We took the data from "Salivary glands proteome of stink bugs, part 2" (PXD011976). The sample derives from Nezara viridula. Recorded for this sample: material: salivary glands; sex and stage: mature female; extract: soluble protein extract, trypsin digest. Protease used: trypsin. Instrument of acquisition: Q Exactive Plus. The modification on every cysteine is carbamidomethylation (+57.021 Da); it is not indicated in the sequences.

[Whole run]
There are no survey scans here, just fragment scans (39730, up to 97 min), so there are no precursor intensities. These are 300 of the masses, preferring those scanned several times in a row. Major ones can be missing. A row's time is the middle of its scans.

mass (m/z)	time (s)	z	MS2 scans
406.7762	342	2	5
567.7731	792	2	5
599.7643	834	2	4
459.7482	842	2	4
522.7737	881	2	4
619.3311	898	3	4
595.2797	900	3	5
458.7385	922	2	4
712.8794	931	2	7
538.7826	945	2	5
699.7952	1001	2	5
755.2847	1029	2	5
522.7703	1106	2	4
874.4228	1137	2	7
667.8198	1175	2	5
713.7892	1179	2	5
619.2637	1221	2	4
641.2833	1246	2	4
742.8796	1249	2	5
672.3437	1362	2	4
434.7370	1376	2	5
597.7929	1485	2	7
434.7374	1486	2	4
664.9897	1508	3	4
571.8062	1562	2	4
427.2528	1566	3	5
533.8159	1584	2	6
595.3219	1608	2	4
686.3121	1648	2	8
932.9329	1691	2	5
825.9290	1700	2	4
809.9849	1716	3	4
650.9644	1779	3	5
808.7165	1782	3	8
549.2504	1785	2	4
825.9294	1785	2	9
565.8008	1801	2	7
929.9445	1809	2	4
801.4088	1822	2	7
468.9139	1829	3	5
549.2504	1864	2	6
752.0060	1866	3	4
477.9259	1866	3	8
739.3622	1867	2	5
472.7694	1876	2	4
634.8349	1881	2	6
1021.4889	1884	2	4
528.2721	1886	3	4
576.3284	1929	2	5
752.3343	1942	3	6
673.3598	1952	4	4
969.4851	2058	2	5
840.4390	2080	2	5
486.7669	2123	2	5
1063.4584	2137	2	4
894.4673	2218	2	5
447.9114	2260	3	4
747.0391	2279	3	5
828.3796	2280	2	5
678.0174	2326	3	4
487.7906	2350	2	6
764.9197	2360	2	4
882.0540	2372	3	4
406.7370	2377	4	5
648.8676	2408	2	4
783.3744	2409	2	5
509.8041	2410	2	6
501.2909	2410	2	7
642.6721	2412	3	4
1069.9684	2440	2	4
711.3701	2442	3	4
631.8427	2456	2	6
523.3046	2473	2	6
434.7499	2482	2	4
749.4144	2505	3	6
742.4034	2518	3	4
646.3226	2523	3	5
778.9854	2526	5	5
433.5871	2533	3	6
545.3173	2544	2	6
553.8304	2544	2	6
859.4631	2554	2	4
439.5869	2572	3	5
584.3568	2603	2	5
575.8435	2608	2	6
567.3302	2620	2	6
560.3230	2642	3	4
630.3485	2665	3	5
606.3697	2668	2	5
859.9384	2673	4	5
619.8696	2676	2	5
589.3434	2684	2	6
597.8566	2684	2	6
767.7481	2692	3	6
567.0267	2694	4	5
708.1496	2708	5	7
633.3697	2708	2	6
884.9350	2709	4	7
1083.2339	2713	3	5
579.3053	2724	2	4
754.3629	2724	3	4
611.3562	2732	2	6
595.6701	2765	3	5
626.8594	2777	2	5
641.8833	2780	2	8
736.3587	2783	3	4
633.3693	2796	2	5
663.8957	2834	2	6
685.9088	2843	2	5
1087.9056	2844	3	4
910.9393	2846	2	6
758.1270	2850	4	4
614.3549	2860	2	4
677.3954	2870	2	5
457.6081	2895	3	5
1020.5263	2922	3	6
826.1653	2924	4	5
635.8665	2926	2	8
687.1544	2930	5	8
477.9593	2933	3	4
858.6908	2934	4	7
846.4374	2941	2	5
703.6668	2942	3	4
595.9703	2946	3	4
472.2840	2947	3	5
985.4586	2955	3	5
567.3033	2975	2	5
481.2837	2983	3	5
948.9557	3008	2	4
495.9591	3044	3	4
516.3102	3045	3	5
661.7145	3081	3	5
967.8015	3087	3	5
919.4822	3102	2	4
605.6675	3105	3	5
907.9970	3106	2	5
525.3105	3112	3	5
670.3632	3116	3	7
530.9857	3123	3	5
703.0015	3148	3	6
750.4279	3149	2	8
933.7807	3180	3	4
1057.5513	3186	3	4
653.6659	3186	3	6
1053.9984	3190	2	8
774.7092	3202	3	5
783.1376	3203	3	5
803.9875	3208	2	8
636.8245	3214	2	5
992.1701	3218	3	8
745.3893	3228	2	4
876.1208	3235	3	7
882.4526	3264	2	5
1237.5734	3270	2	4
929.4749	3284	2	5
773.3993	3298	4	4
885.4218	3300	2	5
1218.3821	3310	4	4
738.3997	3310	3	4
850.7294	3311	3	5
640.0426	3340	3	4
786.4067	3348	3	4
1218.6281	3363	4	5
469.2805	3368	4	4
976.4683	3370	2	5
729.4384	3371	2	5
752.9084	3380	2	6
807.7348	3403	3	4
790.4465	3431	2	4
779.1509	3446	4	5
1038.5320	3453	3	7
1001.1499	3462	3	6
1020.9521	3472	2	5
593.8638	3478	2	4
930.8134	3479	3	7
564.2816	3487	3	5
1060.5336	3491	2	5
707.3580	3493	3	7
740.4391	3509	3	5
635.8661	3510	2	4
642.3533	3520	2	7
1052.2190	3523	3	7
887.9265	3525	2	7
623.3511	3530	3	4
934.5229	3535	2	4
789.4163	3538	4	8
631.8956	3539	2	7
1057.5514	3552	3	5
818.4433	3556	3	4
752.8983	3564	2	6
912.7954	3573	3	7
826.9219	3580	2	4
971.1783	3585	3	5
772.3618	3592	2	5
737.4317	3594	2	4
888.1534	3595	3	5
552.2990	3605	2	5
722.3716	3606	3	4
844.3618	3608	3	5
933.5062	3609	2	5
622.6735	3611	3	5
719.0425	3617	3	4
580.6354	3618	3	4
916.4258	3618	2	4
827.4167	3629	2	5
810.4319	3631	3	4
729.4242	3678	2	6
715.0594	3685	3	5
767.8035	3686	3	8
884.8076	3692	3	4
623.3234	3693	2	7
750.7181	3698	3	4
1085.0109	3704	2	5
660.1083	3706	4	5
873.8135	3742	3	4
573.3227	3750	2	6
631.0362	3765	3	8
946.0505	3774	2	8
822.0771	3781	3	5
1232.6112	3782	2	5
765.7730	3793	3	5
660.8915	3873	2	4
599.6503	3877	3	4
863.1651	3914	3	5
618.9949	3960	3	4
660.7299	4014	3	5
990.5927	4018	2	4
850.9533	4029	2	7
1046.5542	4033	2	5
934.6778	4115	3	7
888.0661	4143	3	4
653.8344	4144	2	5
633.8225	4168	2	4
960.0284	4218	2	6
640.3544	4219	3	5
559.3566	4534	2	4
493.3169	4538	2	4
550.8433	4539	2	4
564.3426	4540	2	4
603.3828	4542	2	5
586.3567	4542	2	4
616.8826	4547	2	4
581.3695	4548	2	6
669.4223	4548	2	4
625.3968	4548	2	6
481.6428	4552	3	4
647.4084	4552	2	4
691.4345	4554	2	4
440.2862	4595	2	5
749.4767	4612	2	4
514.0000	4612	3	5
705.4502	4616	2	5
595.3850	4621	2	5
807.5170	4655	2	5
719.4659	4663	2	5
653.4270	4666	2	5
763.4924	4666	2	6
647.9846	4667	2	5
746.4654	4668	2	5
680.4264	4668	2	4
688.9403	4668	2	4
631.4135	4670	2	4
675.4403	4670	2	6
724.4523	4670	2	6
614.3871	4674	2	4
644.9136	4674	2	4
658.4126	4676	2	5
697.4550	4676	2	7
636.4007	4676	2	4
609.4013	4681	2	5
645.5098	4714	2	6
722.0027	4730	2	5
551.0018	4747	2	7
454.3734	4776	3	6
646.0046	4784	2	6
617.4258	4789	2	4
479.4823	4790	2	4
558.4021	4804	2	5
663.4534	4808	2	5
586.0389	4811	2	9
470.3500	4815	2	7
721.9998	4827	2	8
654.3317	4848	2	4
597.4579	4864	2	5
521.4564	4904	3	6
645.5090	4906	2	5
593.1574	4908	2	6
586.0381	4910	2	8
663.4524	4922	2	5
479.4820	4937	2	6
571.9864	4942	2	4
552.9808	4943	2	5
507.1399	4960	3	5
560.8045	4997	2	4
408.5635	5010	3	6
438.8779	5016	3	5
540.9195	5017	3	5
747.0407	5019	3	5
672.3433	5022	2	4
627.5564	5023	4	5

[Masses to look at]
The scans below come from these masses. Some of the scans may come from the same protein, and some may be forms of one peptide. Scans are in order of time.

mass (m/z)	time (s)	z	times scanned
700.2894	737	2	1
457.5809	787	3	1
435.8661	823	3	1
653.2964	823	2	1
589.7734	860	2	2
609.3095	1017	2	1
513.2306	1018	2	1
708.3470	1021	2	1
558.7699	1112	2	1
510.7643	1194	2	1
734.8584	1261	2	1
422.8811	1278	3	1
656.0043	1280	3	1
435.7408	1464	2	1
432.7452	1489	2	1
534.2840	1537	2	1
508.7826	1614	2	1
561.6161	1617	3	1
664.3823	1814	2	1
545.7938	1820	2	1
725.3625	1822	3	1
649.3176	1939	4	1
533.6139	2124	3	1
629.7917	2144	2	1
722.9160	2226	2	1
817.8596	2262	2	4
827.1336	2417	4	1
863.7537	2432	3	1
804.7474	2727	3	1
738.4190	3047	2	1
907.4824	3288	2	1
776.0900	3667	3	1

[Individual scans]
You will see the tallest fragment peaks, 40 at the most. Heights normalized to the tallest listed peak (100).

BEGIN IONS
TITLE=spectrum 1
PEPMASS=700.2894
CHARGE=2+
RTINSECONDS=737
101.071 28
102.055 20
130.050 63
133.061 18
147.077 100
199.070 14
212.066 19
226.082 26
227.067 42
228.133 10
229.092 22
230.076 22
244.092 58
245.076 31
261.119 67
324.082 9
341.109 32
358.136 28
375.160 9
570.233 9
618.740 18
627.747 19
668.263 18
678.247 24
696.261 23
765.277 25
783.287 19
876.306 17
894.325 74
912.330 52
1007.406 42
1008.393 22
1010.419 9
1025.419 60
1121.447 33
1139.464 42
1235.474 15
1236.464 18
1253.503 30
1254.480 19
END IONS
Best match: EDANEHSELNNQ
Estimated probability: 99%
Explained peaks: 147.077 [y1 +Q], 261.119 [y2 +N], 375.160 [y3 +N], 245.076 [b2 +ED], 696.261 [b6], 783.287 [b7 +S], 912.330 [b8 +E], 1025.419 [b9 +L], 1139.464 [b10 +N], 570.233 [b10(2+)], 1253.503 [b11 +N], 130.050 [y1-NH3], 244.092 [y2-NH3], 358.136 [y3-NH3], 227.067 [b2-H2O], 678.247 [b6-H2O], 765.277 [b7-H2O], 894.325 [b8-H2O], 1007.406 [b9-H2O], 1008.393 [b9-NH3], 1121.447 [b10-H2O], 1235.474 [b11-H2O], 1236.464 [b11-NH3], 618.740 [b11-NH3(2+)], 102.055 [a1], 668.263 [a6], 228.133 [internal LN], 229.092 [internal NN], 101.071 [immonium Q]

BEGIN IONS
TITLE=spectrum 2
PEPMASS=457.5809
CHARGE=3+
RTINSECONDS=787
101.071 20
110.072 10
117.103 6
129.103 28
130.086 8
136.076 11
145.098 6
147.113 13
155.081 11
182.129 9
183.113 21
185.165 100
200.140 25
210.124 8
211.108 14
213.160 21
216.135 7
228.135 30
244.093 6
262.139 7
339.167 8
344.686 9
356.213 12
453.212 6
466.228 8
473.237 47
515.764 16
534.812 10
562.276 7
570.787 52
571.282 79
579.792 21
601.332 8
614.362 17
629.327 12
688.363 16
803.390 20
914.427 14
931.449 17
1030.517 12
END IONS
Best match: LVQVQDSKPNDK
Estimated probability: 99%
Explained peaks: 147.113 [y1 +K], 262.139 [y2 +D], 473.237 [y4 +PN], 601.332 [y5 +K], 688.363 [y6 +S], 344.686 [y6(2+)], 803.390 [y7 +D], 931.449 [y8 +Q], 466.228 [y8(2+)], 1030.517 [y9 +V], 515.764 [y9(2+)], 579.792 [y10(2+) +Q], 629.327 [y11(2+) +V], 213.160 [b2 +LV], 129.103 [y1-H2O], 130.086 [y1-NH3], 914.427 [y8-NH3], 570.787 [y10-H2O(2+)], 571.282 [y10-NH3(2+)], 185.165 [a2], 200.140 [internal VQ-CO], 216.135 [internal SK], 228.135 [internal VQ], 244.093 [internal QD], 101.071 [immonium Q]

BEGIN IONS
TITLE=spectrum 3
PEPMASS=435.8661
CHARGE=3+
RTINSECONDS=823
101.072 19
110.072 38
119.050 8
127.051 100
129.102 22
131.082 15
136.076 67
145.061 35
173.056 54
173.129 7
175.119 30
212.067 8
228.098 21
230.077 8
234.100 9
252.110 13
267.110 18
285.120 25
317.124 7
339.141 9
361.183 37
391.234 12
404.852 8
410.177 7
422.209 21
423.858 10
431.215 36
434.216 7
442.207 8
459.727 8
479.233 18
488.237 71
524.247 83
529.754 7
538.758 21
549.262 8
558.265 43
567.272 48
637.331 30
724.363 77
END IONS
Best match: GDGTGGHSIYGER
Estimated probability: 99%
Explained peaks: 175.119 [y1 +R], 361.183 [y3 +GE], 524.247 [y4 +Y], 637.331 [y5 +I], 724.363 [y6 +S], 431.215 [y7(2+) +H], 459.727 [y8(2+) +G], 488.237 [y9(2+) +G], 538.758 [y10(2+) +T], 567.272 [y11(2+) +G], 173.056 [b2 +GD], 230.077 [b3 +G], 422.209 [y7-H2O(2+)], 479.233 [y9-H2O(2+)], 529.754 [y10-H2O(2+)], 558.265 [y11-H2O(2+)], 212.067 [b3-H2O], 145.061 [a2], 252.110 [internal GGH], 339.141 [internal GGHS], 110.072 [immonium H], 136.076 [immonium Y]

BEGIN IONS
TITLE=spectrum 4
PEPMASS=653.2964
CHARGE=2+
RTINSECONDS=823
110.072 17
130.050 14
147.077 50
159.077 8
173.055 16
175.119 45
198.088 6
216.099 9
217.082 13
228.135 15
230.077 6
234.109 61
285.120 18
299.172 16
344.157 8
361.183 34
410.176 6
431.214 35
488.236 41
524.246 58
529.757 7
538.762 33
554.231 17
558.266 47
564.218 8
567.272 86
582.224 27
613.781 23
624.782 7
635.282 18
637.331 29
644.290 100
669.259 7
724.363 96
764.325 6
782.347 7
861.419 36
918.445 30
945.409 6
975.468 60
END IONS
The same neutral mass as scan 3, in a different charge state and at about the same time. Recurring here: scan 3's y3, y4, y5, y6, y7(2+), y9(2+), y10(2+) and y11(2+).
Best match: GDGTGGHSIYGER
Estimated probability: 99%
Explained peaks: 175.119 [y1 +R], 361.183 [y3 +GE], 524.246 [y4 +Y], 637.331 [y5 +I], 724.363 [y6 +S], 861.419 [y7 +H], 431.214 [y7(2+)], 918.445 [y8 +G], 975.468 [y9 +G], 488.236 [y9(2+)], 538.762 [y10(2+) +T], 567.272 [y11(2+) +G], 624.782 [y12(2+) +D], 173.055 [b2 +GD], 230.077 [b3 +G], 582.224 [b7], 669.259 [b8 +S], 782.347 [b9 +I], 945.409 [b10 +Y], 344.157 [y3-NH3], 529.757 [y10-H2O(2+)], 558.266 [y11-H2O(2+)], 564.218 [b7-H2O], 554.231 [a7], 644.290 [precursor-H2O(2+)], 159.077 [internal GT], 198.088 [internal GTG-H2O], 216.099 [internal GTG], 110.072 [immonium H]

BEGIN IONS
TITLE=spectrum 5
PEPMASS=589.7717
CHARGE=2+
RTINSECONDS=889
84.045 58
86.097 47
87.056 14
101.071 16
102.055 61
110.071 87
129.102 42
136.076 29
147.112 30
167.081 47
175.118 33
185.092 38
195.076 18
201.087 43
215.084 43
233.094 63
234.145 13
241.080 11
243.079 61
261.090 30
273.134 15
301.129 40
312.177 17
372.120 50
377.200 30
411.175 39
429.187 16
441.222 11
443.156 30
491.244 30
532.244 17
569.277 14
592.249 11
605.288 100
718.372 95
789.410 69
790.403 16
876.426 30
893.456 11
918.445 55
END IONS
Best match: EMEAINEQSK
Estimated probability: 99%
Explained peaks: 147.112 [y1 +K], 234.145 [y2 +S], 491.244 [y4 +EQ], 605.288 [y5 +N], 718.372 [y6 +I], 789.410 [y7 +A], 918.445 [y8 +E], 261.090 [b2 +EM], 129.102 [y1-H2O], 243.079 [b2-H2O], 372.120 [b3-H2O], 443.156 [b4-H2O], 102.055 [a1], 233.094 [a2], 201.087 [internal EA], 84.045 [immonium E-H2O], 86.097 [immonium L/I], 87.056 [immonium N], 101.071 [immonium Q]

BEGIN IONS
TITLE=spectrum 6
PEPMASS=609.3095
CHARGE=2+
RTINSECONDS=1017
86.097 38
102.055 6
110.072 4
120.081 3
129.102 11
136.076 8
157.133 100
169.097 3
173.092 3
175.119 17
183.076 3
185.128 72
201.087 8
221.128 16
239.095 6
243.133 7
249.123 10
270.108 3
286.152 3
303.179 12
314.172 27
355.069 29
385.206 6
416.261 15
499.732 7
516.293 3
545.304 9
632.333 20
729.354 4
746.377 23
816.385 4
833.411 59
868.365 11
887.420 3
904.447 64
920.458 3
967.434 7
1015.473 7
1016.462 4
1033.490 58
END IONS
Best match: ALEASNSELQR
Estimated probability: 99%
Explained peaks: 175.119 [y1 +R], 303.179 [y2 +Q], 416.261 [y3 +L], 545.304 [y4 +E], 632.333 [y5 +S], 746.377 [y6 +N], 833.411 [y7 +S], 904.447 [y8 +A], 1033.490 [y9 +E], 185.128 [b2 +AL], 314.172 [b3 +E], 385.206 [b4 +A], 286.152 [y2-NH3], 729.354 [y6-NH3], 816.385 [y7-NH3], 887.420 [y8-NH3], 1015.473 [y9-H2O], 1016.462 [y9-NH3], 157.133 [a2], 173.092 [internal EA-CO], 183.076 [internal EA-H2O], 201.087 [internal EA], 243.133 [internal LE], 86.097 [immonium L/I], 102.055 [immonium E]

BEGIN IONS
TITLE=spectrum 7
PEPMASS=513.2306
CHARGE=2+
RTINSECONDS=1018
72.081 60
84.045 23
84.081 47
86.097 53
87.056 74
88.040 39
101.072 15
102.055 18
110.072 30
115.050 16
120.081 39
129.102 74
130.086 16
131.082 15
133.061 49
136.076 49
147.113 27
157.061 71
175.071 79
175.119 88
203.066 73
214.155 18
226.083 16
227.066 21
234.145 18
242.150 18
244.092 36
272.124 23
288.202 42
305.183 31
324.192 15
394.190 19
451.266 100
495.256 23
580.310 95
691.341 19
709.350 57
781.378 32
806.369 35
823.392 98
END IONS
Best match: SDNEEYLR
Estimated probability: 99%
Explained peaks: 175.119 [y1 +R], 288.202 [y2 +L], 451.266 [y3 +Y], 580.310 [y4 +E], 709.350 [y5 +E], 823.392 [y6 +N], 203.066 [b2 +SD], 691.341 [y5-H2O], 806.369 [y6-NH3], 175.071 [a2], 226.083 [internal NE-H2O], 244.092 [internal NE], 84.045 [immonium E-H2O], 86.097 [immonium L/I], 87.056 [immonium N], 88.040 [immonium D], 102.055 [immonium E], 136.076 [immonium Y]

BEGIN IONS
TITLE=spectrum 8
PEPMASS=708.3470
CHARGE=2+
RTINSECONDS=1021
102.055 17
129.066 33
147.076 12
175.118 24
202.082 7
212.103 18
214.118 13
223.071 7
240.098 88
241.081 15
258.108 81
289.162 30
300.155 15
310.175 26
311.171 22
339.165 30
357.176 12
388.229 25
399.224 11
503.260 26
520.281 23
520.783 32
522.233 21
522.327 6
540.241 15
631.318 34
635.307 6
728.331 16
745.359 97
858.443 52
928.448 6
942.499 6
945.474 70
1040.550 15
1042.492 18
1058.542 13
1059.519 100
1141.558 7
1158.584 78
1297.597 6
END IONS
Best match: EQVNSLNQDVNR
Estimated probability: 99%
Explained peaks: 175.118 [y1 +R], 289.162 [y2 +N], 388.229 [y3 +V], 503.260 [y4 +D], 631.318 [y5 +Q], 745.359 [y6 +N], 858.443 [y7 +L], 945.474 [y8 +S], 1059.519 [y9 +N], 1158.584 [y10 +V], 258.108 [b2 +EQ], 357.176 [b3 +V], 728.331 [y6-NH3], 928.448 [y8-NH3], 1042.492 [y9-NH3], 1141.558 [y10-NH3], 635.307 [y11-NH3(2+)], 240.098 [b2-H2O], 241.081 [b2-NH3], 339.165 [b3-H2O], 540.241 [b5-H2O], 102.055 [a1], 202.082 [internal NS], 214.118 [internal VN]

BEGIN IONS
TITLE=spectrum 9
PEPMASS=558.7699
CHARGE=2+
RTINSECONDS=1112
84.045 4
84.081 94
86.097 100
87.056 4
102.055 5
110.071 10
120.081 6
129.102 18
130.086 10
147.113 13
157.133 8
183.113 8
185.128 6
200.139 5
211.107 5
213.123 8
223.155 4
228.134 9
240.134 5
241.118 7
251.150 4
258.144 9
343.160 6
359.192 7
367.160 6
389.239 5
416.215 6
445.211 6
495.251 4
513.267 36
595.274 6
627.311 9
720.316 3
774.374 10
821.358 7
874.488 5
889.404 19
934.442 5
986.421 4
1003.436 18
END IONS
Best match: INDFNPGPDK
Estimated probability: 99%
Explained peaks: 147.113 [y1 +K], 359.192 [y3 +PD], 416.215 [y4 +G], 513.267 [y5 +P], 627.311 [y6 +N], 774.374 [y7 +F], 889.404 [y8 +D], 445.211 [y8(2+)], 1003.436 [y9 +N], 228.134 [b2 +IN], 343.160 [b3 +D], 129.102 [y1-H2O], 130.086 [y1-NH3], 495.251 [y5-H2O], 986.421 [y9-NH3], 211.107 [b2-NH3], 200.139 [a2], 367.160 [internal PGPD], 84.081 [immonium K-NH3], 86.097 [immonium L/I], 87.056 [immonium N], 120.081 [immonium F]

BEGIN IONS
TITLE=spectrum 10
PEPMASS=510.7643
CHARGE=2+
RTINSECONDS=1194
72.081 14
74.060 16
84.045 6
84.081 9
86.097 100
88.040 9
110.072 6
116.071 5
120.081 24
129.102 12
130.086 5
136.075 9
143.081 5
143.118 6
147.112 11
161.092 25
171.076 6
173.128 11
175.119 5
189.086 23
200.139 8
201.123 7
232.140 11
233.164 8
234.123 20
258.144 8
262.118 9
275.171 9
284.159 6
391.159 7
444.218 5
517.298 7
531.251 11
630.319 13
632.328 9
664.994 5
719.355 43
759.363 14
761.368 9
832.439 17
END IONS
Best match: TSISDLEQK
Estimated probability: 99%
Explained peaks: 147.112 [y1 +K], 275.171 [y2 +Q], 517.298 [y4 +LE], 632.328 [y5 +D], 719.355 [y6 +S], 832.439 [y7 +I], 189.086 [b2 +TS], 129.102 [y1-H2O], 130.086 [y1-NH3], 258.144 [y2-NH3], 171.076 [b2-H2O], 284.159 [b3-H2O], 74.060 [a1], 161.092 [a2], 173.128 [internal SI-CO], 201.123 [internal SI], 84.045 [immonium E-H2O], 84.081 [immonium K-NH3], 86.097 [immonium L/I], 88.040 [immonium D]

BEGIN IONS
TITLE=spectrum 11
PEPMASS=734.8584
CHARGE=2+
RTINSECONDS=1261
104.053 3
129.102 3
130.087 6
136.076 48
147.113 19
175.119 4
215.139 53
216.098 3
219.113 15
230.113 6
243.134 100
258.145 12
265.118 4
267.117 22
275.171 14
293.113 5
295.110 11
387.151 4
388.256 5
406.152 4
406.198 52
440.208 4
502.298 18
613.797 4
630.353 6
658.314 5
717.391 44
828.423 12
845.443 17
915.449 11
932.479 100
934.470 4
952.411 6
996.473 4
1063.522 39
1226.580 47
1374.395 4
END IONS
Best match: LEYMSQSQNIQK
Estimated probability: 99%
Explained peaks: 147.113 [y1 +K], 275.171 [y2 +Q], 388.256 [y3 +I], 502.298 [y4 +N], 630.353 [y5 +Q], 717.391 [y6 +S], 845.443 [y7 +Q], 932.479 [y8 +S], 1063.522 [y9 +M], 1226.580 [y10 +Y], 613.797 [y10(2+)], 243.134 [b2 +LE], 406.198 [b3 +Y], 129.102 [y1-H2O], 130.087 [y1-NH3], 258.145 [y2-NH3], 828.423 [y7-NH3], 915.449 [y8-NH3], 215.139 [a2], 216.098 [internal SQ], 265.118 [internal EY-CO], 267.117 [internal YM-CO], 293.113 [internal EY], 295.110 [internal YM], 104.053 [immonium M], 136.076 [immonium Y]

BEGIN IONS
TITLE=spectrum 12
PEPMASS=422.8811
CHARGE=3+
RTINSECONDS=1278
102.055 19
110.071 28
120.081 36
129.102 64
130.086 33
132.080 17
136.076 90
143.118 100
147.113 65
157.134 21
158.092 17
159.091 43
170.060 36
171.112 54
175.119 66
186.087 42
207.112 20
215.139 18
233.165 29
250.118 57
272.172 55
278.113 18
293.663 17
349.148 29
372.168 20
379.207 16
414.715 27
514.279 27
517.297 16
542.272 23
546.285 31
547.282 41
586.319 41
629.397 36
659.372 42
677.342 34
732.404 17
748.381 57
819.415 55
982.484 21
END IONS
Best match: VANYAAYHVMK
Estimated probability: 99%
Explained peaks: 147.113 [y1 +K], 514.279 [y4 +HVM], 677.342 [y5 +Y], 748.381 [y6 +A], 819.415 [y7 +A], 982.484 [y8 +Y], 171.112 [b2 +VA], 129.102 [y1-H2O], 130.086 [y1-NH3], 143.118 [a2], 349.148 [internal ANY], 372.168 [internal AYH], 110.071 [immonium H], 136.076 [immonium Y]

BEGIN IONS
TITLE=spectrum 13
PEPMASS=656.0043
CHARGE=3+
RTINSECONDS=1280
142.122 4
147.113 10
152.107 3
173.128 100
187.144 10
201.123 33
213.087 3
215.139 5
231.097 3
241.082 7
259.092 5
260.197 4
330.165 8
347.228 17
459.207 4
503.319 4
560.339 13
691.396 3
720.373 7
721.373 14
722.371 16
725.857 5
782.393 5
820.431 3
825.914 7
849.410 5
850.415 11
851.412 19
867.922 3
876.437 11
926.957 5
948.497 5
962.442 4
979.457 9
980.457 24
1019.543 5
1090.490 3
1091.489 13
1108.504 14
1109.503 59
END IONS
Best match: LTTSLDTNTAQESDTLKK
Estimated probability: 98%
Explained peaks: 147.113 [y1 +K], 691.396 [y6], 820.431 [y7 +E], 948.497 [y8 +Q], 1019.543 [y9 +A], 725.857 [y13(2+)], 782.393 [y14(2+) +L], 825.914 [y15(2+) +S], 876.437 [y16(2+) +T], 926.957 [y17(2+) +T], 215.139 [b2 +LT], 867.922 [y16-NH3(2+)], 187.144 [a2]

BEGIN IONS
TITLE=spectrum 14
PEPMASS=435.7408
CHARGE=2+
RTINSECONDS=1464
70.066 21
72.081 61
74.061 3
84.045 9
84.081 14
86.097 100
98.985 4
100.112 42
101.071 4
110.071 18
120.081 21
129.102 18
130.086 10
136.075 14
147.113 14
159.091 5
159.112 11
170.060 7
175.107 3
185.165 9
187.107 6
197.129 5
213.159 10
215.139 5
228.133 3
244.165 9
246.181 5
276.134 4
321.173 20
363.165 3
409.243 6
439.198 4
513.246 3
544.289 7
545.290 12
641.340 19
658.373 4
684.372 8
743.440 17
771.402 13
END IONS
Best match: VSFQYVK
Estimated probability: 99%
Explained peaks: 147.113 [y1 +K], 246.181 [y2 +V], 409.243 [y3 +Y], 684.372 [y5 +FQ], 771.402 [y6 +S], 187.107 [b2 +VS], 129.102 [y1-H2O], 130.086 [y1-NH3], 159.112 [a2], 363.165 [internal SFQ], 439.198 [internal FQY], 72.081 [immonium V], 84.045 [immonium Q-NH3], 84.081 [immonium K-NH3], 101.071 [immonium Q], 120.081 [immonium F], 136.075 [immonium Y]

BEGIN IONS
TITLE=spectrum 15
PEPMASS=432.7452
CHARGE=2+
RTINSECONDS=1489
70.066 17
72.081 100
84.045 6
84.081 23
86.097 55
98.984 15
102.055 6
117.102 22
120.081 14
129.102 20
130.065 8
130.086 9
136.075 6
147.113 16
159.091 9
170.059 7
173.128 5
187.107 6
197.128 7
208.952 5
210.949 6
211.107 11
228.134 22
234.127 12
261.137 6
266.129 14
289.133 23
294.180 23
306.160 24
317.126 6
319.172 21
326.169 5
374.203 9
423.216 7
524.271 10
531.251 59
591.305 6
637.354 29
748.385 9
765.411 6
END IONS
Best match: VQLTEFK
Estimated probability: 99%
Explained peaks: 147.113 [y1 +K], 294.180 [y2 +F], 524.271 [y4 +TE], 637.354 [y5 +L], 765.411 [y6 +Q], 228.134 [b2 +VQ], 129.102 [y1-H2O], 130.086 [y1-NH3], 748.385 [y6-NH3], 374.203 [y6-H2O(2+)], 211.107 [b2-NH3], 72.081 [immonium V], 84.045 [immonium E-H2O], 84.081 [immonium K-NH3], 86.097 [immonium L/I], 102.055 [immonium E], 120.081 [immonium F]

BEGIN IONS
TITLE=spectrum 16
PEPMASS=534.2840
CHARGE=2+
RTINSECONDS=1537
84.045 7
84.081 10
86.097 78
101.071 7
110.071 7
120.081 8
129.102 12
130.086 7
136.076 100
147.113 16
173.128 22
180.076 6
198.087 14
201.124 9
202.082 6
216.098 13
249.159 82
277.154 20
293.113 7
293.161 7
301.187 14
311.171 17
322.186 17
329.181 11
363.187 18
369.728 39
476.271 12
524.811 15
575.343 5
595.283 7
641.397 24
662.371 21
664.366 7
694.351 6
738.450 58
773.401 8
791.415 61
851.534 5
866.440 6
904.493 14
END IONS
Best match: YLESVISEK
Estimated probability: 99%
Explained peaks: 147.113 [y1 +K], 363.187 [y3 +SE], 476.271 [y4 +I], 575.343 [y5 +V], 662.371 [y6 +S], 791.415 [y7 +E], 904.493 [y8 +L], 277.154 [b2 +YL], 129.102 [y1-H2O], 130.086 [y1-NH3], 773.401 [y7-H2O], 249.159 [a2], 173.128 [internal IS-CO], 201.124 [internal IS], 84.045 [immonium E-H2O], 84.081 [immonium K-NH3], 86.097 [immonium L/I], 136.076 [immonium Y]
Likely co-fragmented peptide: QSLPPGLQVK, 2+, precursor 533.82. Ions: 216.098 [b2], 329.181 [b3], 641.397 [y6], 738.450 [y7], 851.534 [y8]

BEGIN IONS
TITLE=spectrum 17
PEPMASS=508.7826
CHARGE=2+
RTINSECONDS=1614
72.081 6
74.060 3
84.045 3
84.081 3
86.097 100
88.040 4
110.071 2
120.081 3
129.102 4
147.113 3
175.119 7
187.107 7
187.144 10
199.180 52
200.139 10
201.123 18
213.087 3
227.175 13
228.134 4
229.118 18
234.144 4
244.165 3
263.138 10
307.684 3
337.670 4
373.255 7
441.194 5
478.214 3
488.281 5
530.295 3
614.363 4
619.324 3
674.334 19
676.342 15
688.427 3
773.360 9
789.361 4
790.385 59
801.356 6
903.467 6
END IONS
Best match: IINGMDVVR
Estimated probability: 99%
Explained peaks: 175.119 [y1 +R], 373.255 [y3 +VV], 488.281 [y4 +D], 619.324 [y5 +M], 676.342 [y6 +G], 790.385 [y7 +N], 903.467 [y8 +I], 227.175 [b2 +II], 773.360 [y7-NH3], 199.180 [a2], 200.139 [internal IN-CO], 228.134 [internal IN], 72.081 [immonium V], 86.097 [immonium L/I], 88.040 [immonium D]

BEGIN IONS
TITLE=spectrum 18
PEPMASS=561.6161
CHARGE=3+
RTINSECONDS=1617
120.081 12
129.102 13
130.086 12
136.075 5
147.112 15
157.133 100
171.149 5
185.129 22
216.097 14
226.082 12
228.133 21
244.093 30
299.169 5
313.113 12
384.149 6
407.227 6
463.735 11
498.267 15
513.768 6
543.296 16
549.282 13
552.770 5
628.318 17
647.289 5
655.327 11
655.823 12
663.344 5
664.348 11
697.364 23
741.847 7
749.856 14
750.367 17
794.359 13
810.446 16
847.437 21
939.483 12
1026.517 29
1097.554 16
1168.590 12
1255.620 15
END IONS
Best match: AINESAASEIAQHVDK
Estimated probability: 99%
Explained peaks: 147.112 [y1 +K], 498.267 [y4 +HVD], 697.364 [y6 +AQ], 810.446 [y7 +I], 939.483 [y8 +E], 1026.517 [y9 +S], 513.768 [y9(2+)], 1097.554 [y10 +A], 549.282 [y10(2+)], 1168.590 [y11 +A], 1255.620 [y12 +S], 628.318 [y12(2+)], 749.856 [y14(2+) +NE], 185.129 [b2 +AI], 299.169 [b3 +N], 129.102 [y1-H2O], 130.086 [y1-NH3], 157.133 [a2], 216.097 [internal NE-CO], 226.082 [internal NE-H2O], 228.133 [internal IN], 244.093 [internal NE]

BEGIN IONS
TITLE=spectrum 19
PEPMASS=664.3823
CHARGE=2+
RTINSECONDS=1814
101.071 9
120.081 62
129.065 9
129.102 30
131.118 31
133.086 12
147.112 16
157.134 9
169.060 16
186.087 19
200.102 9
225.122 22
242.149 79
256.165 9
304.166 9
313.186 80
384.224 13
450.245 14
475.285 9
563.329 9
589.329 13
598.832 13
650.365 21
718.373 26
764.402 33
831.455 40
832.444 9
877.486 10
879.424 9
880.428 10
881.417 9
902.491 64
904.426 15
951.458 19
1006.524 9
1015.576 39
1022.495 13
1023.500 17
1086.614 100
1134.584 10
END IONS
Best match: IQALAIENSQLK
Estimated probability: 99%
Explained peaks: 147.112 [y1 +K], 475.285 [y4 +SQL], 589.329 [y5 +N], 718.373 [y6 +E], 831.455 [y7 +I], 902.491 [y8 +A], 1015.576 [y9 +L], 1086.614 [y10 +A], 242.149 [b2 +IQ], 313.186 [b3 +A], 129.102 [y1-H2O], 598.832 [y11-H2O(2+)], 225.122 [b2-NH3], 200.102 [internal QA], 256.165 [internal ALA], 384.224 [internal QALA], 101.071 [immonium Q]
Likely co-fragmented peptide: GQNSNDDKQELNSLFQR, 3+, precursor 664.98. Ions: 186.087 [b2], 450.245 [y3], 563.329 [y4], 650.365 [y5], 764.402 [y6], 877.486 [y7], 1006.524 [y8], 1134.584 [y9]

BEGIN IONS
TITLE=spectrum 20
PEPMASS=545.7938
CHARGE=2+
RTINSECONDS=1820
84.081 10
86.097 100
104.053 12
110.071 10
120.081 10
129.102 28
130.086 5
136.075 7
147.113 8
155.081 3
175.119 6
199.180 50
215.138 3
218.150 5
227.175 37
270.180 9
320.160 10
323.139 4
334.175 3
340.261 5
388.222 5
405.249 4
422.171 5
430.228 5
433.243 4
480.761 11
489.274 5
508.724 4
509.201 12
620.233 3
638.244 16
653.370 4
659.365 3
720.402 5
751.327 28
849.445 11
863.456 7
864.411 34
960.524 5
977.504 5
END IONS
Best match: LLILESCDK
Estimated probability: 99%
Explained peaks: 147.113 [y1 +K], 422.171 [y3 +CD], 509.201 [y4 +S], 638.244 [y5 +E], 751.327 [y6 +L], 864.411 [y7 +I], 977.504 [y8 +L], 227.175 [b2 +LL], 340.261 [b3 +I], 129.102 [y1-H2O], 130.086 [y1-NH3], 620.233 [y5-H2O], 199.180 [a2], 84.081 [immonium K-NH3], 86.097 [immonium L/I]

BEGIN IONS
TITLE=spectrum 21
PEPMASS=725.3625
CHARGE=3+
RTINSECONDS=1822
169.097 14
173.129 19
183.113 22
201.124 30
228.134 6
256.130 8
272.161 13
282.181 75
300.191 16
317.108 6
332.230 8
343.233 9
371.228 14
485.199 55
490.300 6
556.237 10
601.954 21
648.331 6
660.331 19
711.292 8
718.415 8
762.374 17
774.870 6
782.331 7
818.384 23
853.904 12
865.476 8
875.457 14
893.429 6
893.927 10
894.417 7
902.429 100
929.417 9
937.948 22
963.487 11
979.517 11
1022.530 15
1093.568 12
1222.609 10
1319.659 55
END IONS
Best match: VTVAPASGGDPEAFLNNSDGKK
Estimated probability: 99%
Explained peaks: 332.230 [y3 +GKK], 648.331 [y6 +NSD], 762.374 [y7 +N], 875.457 [y8 +L], 1022.530 [y9 +F], 1093.568 [y10 +A], 1222.609 [y11 +E], 1319.659 [y12 +P], 660.331 [y12(2+)], 774.870 [y15(2+) +GGD], 818.384 [y16(2+) +S], 853.904 [y17(2+) +A], 902.429 [y18(2+) +P], 937.948 [y19(2+) +A], 201.124 [b2 +VT], 300.191 [b3 +V], 371.228 [b4 +A], 893.429 [y18-H2O(2+)], 183.113 [b2-H2O], 282.181 [b3-H2O], 173.129 [a2], 343.233 [a4], 169.097 [internal AP], 228.134 [internal LN], 256.130 [internal PAS], 272.161 [internal TVA], 317.108 [internal NSD], 485.199 [internal PASGGD], 893.927 [y18-H2O(2+)+i]

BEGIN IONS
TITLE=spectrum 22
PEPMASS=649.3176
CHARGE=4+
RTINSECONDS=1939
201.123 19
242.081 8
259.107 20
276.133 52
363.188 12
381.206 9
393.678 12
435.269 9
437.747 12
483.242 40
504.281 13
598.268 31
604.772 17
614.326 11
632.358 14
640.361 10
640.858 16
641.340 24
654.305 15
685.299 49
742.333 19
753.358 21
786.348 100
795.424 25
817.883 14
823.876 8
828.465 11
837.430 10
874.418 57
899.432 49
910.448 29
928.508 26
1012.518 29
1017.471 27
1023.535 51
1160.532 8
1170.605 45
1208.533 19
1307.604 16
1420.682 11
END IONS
Best match: unassigned

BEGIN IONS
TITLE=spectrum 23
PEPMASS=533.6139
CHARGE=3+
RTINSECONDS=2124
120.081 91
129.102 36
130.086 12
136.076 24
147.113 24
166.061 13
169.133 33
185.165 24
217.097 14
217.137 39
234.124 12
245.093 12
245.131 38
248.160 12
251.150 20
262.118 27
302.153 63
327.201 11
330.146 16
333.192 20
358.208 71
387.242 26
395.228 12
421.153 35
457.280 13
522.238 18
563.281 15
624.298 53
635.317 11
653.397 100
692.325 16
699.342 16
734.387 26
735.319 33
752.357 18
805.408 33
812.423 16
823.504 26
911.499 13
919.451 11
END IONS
Best match: VIKDFMIQGGDFTK
Estimated probability: 90%
Explained peaks: 147.113 [y1 +K], 248.160 [y2 +T], 395.228 [y3 +F], 624.298 [y6 +GGD], 752.357 [y7 +Q], 734.387 [b6], 129.102 [y1-H2O], 130.086 [y1-NH3], 185.165 [a2], 522.238 [internal KDFM], 120.081 [immonium F]

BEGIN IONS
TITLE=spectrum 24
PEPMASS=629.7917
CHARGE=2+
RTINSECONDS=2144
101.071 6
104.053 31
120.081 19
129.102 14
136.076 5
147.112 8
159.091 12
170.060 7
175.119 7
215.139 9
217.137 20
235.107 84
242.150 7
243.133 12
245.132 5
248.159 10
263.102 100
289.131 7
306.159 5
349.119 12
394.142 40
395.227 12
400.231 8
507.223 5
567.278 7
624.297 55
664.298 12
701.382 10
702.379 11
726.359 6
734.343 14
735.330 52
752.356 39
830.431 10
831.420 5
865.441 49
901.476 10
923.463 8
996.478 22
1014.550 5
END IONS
Compared with scan 23, the neutral mass is about 340.25 Da lighter. Recurring here: scan 23's y1, y2, y3, y6 and y7. Shifted by that mass: scan 23's b6 to 394.142 (b3 here).
Best match: DFMIQGGDFTK
Estimated probability: 99%
Explained peaks: 147.112 [y1 +K], 248.159 [y2 +T], 395.227 [y3 +F], 567.278 [y5 +GD], 624.297 [y6 +G], 752.356 [y7 +Q], 865.441 [y8 +I], 996.478 [y9 +M], 263.102 [b2 +DF], 394.142 [b3 +M], 507.223 [b4 +I], 129.102 [y1-H2O], 734.343 [y7-H2O], 735.330 [y7-NH3], 235.107 [a2], 217.137 [internal MI-CO], 242.150 [internal IQ], 245.132 [internal MI], 101.071 [immonium Q], 104.053 [immonium M], 120.081 [immonium F]

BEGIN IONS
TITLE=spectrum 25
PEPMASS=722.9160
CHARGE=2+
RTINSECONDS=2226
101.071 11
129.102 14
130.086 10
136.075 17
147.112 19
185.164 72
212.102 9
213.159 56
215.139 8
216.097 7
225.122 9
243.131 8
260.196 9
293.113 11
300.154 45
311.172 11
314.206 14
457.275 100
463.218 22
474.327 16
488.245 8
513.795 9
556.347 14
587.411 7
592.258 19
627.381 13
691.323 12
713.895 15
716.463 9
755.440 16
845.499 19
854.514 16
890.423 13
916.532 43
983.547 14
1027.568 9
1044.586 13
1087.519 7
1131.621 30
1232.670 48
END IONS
Best match: VLTSQAEEITLLK
Estimated probability: 99%
Explained peaks: 147.112 [y1 +K], 260.196 [y2 +L], 474.327 [y4 +TL], 587.411 [y5 +I], 845.499 [y7 +EE], 916.532 [y8 +A], 1044.586 [y9 +Q], 1131.621 [y10 +S], 1232.670 [y11 +T], 213.159 [b2 +VL], 314.206 [b3 +T], 129.102 [y1-H2O], 130.086 [y1-NH3], 1027.568 [y9-NH3], 513.795 [y9-H2O(2+)], 185.164 [a2], 215.139 [internal LT], 216.097 [internal SQ], 225.122 [internal EI-H2O], 243.131 [internal EI], 101.071 [immonium Q]

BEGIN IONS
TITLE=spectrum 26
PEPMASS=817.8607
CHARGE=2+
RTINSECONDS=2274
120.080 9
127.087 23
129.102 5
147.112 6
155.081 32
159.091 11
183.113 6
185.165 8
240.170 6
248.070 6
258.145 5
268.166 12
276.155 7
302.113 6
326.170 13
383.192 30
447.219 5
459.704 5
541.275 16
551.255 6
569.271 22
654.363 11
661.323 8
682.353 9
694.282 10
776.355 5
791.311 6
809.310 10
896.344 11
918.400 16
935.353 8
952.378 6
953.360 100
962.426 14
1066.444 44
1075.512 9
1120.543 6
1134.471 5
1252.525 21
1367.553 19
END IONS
Best match: unknown

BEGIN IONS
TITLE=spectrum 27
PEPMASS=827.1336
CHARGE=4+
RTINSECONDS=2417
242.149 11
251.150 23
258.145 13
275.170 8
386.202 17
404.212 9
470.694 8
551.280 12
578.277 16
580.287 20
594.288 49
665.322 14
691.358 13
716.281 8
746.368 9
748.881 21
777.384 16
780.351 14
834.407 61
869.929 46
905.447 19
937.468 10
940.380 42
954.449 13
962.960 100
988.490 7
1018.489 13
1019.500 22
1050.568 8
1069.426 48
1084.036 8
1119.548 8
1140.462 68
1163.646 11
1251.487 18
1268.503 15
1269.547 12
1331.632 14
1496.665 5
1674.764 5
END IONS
Best match: HIDIDPNNVHILDGNAADLQAECDNFEQK
Estimated probability: 99%
Explained peaks: 275.170 [y2 +QK], 404.212 [y3 +E], 551.280 [y4 +F], 665.322 [y5 +N], 780.351 [y6 +D], 940.380 [y7 +C], 470.694 [y7(2+)], 1069.426 [y8 +E], 1140.462 [y9 +A], 1268.503 [y10 +Q], 251.150 [b2 +HI], 594.288 [b5 +DID], 1018.489 [b9], 578.277 [b10(2+) +H], 691.358 [b12(2+) +IL], 748.881 [b13(2+) +D], 777.384 [b14(2+) +G], 834.407 [b15(2+) +N], 869.929 [b16(2+) +A], 580.287 [b16(3+)], 905.447 [b17(2+) +A], 962.960 [b18(2+) +D], 1019.500 [b19(2+) +L], 746.368 [b21(3+) +QA], 258.145 [y2-NH3], 386.202 [y3-H2O], 1251.487 [y10-NH3], 954.449 [b18-NH3(2+)], 242.149 [internal LQ]

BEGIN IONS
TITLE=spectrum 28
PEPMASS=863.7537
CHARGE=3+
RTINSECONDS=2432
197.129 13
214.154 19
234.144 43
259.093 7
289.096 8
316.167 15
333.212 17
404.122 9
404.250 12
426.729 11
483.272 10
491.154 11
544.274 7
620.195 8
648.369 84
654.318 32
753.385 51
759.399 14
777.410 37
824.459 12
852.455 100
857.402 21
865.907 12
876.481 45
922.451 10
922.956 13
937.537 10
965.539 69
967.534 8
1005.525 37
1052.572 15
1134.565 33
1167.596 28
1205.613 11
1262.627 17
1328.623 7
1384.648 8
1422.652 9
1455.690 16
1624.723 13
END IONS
Best match: DRPVADVVISDCGAEEVEPFAVSK
Estimated probability: 99%
Explained peaks: 234.144 [y2 +SK], 333.212 [y3 +V], 404.250 [y4 +A], 648.369 [y6 +PF], 777.410 [y7 +E], 876.481 [y8 +V], 1005.525 [y9 +E], 1134.565 [y10 +E], 1205.613 [y11 +A], 1262.627 [y12 +G], 1422.652 [y13 +C], 1624.723 [y15 +SD], 654.318 [b6], 753.385 [b7 +V], 852.455 [b8 +V], 426.729 [b8(2+)], 965.539 [b9 +I], 483.272 [b9(2+)], 1052.572 [b10 +S], 1167.596 [b11 +D], 1384.648 [b13 +CG], 1455.690 [b14 +A], 759.399 [y7-H2O], 824.459 [a8], 197.129 [internal PV], 259.093 [internal EE], 289.096 [internal CGA], 316.167 [internal PFA], 404.122 [internal DCGA]

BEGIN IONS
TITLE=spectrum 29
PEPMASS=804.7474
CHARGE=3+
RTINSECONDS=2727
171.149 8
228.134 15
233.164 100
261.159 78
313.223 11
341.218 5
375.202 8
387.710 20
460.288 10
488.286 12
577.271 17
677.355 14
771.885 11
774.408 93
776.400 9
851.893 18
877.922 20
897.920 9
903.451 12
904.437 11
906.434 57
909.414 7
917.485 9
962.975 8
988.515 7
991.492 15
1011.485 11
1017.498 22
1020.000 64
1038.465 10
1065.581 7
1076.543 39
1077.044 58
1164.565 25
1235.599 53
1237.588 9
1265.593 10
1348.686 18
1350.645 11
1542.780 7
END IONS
Best match: LFIGGIGPDGHIAFNEPGSSLASR
Estimated probability: 99%
Explained peaks: 677.355 [y7], 774.408 [y8 +P], 387.710 [y8(2+)], 903.451 [y9 +E], 1017.498 [y10 +N], 1164.565 [y11 +F], 1235.599 [y12 +A], 1348.686 [y13 +I], 1542.780 [y15 +GH], 771.885 [y15(2+)], 877.922 [y17(2+) +PD], 906.434 [y18(2+) +G], 962.975 [y19(2+) +I], 991.492 [y20(2+) +G], 1020.000 [y21(2+) +G], 1076.543 [y22(2+) +I], 261.159 [b2 +LF], 488.286 [b5 +IGG], 897.920 [y18-NH3(2+)], 1011.485 [y21-NH3(2+)], 233.164 [a2], 460.288 [a5], 228.134 [internal IGG], 341.218 [internal IGGI], 375.202 [internal FIGG], 1077.044 [y22(2+)+i]

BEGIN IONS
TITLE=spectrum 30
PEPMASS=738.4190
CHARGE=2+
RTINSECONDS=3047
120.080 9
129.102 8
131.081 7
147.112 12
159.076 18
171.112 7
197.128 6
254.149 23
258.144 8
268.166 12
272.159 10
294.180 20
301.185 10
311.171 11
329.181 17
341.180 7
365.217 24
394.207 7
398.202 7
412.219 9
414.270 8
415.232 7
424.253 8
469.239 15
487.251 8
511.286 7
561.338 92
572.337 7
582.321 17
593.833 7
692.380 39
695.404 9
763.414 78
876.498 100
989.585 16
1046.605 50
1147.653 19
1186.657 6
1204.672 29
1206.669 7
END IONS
Best match: ASLGTGILAMPVAFK
Estimated probability: 99%
Explained peaks: 147.112 [y1 +K], 294.180 [y2 +F], 365.217 [y3 +A], 561.338 [y5 +PV], 692.380 [y6 +M], 763.414 [y7 +A], 876.498 [y8 +L], 989.585 [y9 +I], 1046.605 [y10 +G], 1147.653 [y11 +T], 1204.672 [y12 +G], 159.076 [b2 +AS], 272.159 [b3 +L], 329.181 [b4 +G], 487.251 [b6 +TG], 129.102 [y1-H2O], 1186.657 [y12-H2O], 593.833 [y12-H2O(2+)], 254.149 [b3-H2O], 311.171 [b4-H2O], 412.219 [b5-H2O], 469.239 [b6-H2O], 582.321 [b7-H2O], 695.404 [b8-H2O], 131.081 [a2], 301.185 [a4], 171.112 [internal LG], 197.128 [internal PV], 258.144 [internal SLG], 268.166 [internal PVA], 415.232 [internal PVAF], 120.080 [immonium F]

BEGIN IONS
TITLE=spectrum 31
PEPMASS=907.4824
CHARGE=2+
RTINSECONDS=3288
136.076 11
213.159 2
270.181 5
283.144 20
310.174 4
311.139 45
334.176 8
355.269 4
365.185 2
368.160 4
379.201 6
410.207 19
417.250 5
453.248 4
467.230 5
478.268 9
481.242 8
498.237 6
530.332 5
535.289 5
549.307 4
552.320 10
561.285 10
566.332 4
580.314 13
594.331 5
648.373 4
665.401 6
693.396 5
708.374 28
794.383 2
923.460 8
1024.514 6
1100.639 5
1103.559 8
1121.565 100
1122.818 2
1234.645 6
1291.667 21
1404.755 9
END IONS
Best match: YFVLGLPTGGTPLGMYK
Estimated probability: 99%
Explained peaks: 310.174 [y2 +YK], 498.237 [y4 +GM], 708.374 [y6 +PL], 923.460 [y9 +GGT], 1024.514 [y10 +T], 1121.565 [y11 +P], 561.285 [y11(2+)], 1234.645 [y12 +L], 1291.667 [y13 +G], 1404.755 [y14 +L], 311.139 [b2 +YF], 410.207 [b3 +V], 580.314 [b5 +LG], 693.396 [b6 +L], 1103.559 [y11-H2O], 283.144 [a2], 552.320 [a5], 665.401 [a6], 213.159 [internal VL], 270.181 [internal VLG], 417.250 [internal FVLG], 136.076 [immonium Y]

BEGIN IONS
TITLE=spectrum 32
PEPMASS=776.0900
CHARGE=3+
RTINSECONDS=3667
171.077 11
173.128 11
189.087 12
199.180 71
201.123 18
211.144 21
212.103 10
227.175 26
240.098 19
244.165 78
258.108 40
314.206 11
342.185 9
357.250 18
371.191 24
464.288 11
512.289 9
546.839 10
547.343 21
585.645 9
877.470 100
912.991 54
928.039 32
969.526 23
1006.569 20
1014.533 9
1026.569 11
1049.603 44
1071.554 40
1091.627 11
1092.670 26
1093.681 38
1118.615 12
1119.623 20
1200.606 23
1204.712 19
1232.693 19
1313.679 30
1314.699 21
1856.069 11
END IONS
Best match: TSSLLAPIMVLEGHQGDIFGLK
Estimated probability: 90%
Explained peaks: 464.288 [y4], 877.470 [y8], 1014.533 [y9 +H], 1071.554 [y10 +G], 1200.606 [y11 +E], 1313.679 [y12 +L], 912.991 [y17(2+)], 969.526 [y18(2+) +L], 189.087 [b2 +TS], 171.077 [b2-H2O], 258.108 [b3-H2O], 371.191 [b4-H2O], 314.206 [internal SLL], 342.185 [internal PIM]

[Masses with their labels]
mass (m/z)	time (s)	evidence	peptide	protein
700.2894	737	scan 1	EDANEHSELNNQ	Peptidyl-prolyl cis-trans isomerase (A0A9P0E560)
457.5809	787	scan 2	LVQVQDSKPNDK	Protein lava lamp-like (A0A9P0HDU5)
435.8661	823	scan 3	GDGTGGHSIYGER	Peptidyl-prolyl cis-trans isomerase (A0A9P0E560)
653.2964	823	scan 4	GDGTGGHSIYGER	Peptidyl-prolyl cis-trans isomerase (A0A9P0E560)
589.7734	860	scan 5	EMEAINEQSK	Protein lava lamp-like (A0A9P0HDU5)
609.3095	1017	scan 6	ALEASNSELQR	Protein lava lamp-like (A0A9P0HDU5)
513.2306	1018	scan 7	SDNEEYLR	Protein lava lamp-like (A0A9P0HDU5)
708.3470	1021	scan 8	EQVNSLNQDVNR	Protein lava lamp-like (A0A9P0HDU5)
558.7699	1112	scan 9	INDFNPGPDK	Glucosamine-6-phosphate isomerase (A0A9P0H4B7)
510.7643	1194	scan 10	TSISDLEQK	Protein lava lamp-like (A0A9P0HDU5)
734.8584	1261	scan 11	LEYMSQSQNIQK	Protein lava lamp-like (A0A9P0HDU5)
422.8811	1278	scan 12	VANYAAYHVMK	Glucosamine-6-phosphate isomerase (A0A9P0H4B7)
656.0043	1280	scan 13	LTTSLDTNTAQESDTLKK	Protein lava lamp-like (A0A9P0HDU5)
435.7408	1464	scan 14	VSFQYVK	Glucosamine-6-phosphate isomerase (A0A9P0H4B7)
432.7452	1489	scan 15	VQLTEFK	Protein lava lamp-like (A0A9P0HDU5)
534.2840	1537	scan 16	YLESVISEK	Protein lava lamp-like (A0A9P0HDU5)
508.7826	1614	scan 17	IINGMDVVR	Peptidyl-prolyl cis-trans isomerase (A0A9P0E560)
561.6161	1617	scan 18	AINESAASEIAQHVDK	Protein lava lamp-like (A0A9P0HDU5)
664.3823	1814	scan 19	IQALAIENSQLK	Protein lava lamp-like (A0A9P0HDU5)
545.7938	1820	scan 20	LLILESCDK	Glucosamine-6-phosphate isomerase (A0A9P0H4B7)
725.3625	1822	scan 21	VTVAPASGGDPEAFLNNSDGKK	Amino acid transporter transmembrane domain-containing protein (A0A9P0E4B3)
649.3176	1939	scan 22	unknown	-
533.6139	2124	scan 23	VIKDFMIQGGDFTK	Peptidyl-prolyl cis-trans isomerase (A0A9P0E560)
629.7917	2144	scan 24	DFMIQGGDFTK	Peptidyl-prolyl cis-trans isomerase (A0A9P0E560)
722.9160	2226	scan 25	VLTSQAEEITLLK	Protein lava lamp-like (A0A9P0HDU5)
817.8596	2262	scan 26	unknown	-
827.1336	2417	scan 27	HIDIDPNNVHILDGNAADLQAECDNFEQK	Glucosamine-6-phosphate isomerase (A0A9P0H4B7)
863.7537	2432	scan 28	DRPVADVVISDCGAEEVEPFAVSK	Peptidyl-prolyl cis-trans isomerase (A0A9P0E560)
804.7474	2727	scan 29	LFIGGIGPDGHIAFNEPGSSLASR	Glucosamine-6-phosphate isomerase (A0A9P0H4B7)
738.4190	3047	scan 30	ASLGTGILAMPVAFK	Amino acid transporter transmembrane domain-containing protein (A0A9P0E4B3)
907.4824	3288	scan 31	YFVLGLPTGGTPLGMYK	Glucosamine-6-phosphate isomerase (A0A9P0H4B7)
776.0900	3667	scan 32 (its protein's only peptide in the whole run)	TSSLLAPIMVLEGHQGDIFGLK	U5 small nuclear ribonucleoprotein 40 kDa protein (A0A9P0MVT4) (rests on one peptide)

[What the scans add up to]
- Scans 1, 3, 4, 17, 23, 24 and 28: 6 peptides of Peptidyl-prolyl cis-trans isomerase (NEZAVI_LOCUS4667, A0A9P0E560). These scans cover residues 90-116, 166-174 and 185-220 of its 220 residues.
- Scans 2, 5, 6, 7, 8, 10, 11, 13, 15, 16, 18, 19 and 25: 13 peptides of Protein lava lamp-like (NEZAVI_LOCUS9771, A0A9P0HDU5). These scans cover residues 1209-1218, 1448-1465, 1498-1504, 1514-1525, 1582-1597, 1791-1802, 1924-1943, 1955-1987, 1990-1998 and 2056-2067 of its 2197 residues.
- Scans 9, 12, 14, 20, 27, 29 and 31: 7 peptides of Glucosamine-6-phosphate isomerase (NEZAVI_LOCUS3972, A0A9P0H4B7). These scans cover residues 3-22, 24-50, 61-67, 96-124 and 133-156 of its 262 residues.
- Scans 21 and 30: 2 peptides of Amino acid transporter transmembrane domain-containing protein (NEZAVI_LOCUS972, A0A9P0E4B3). These scans cover residues 60-81 and 107-121 of its 534 residues.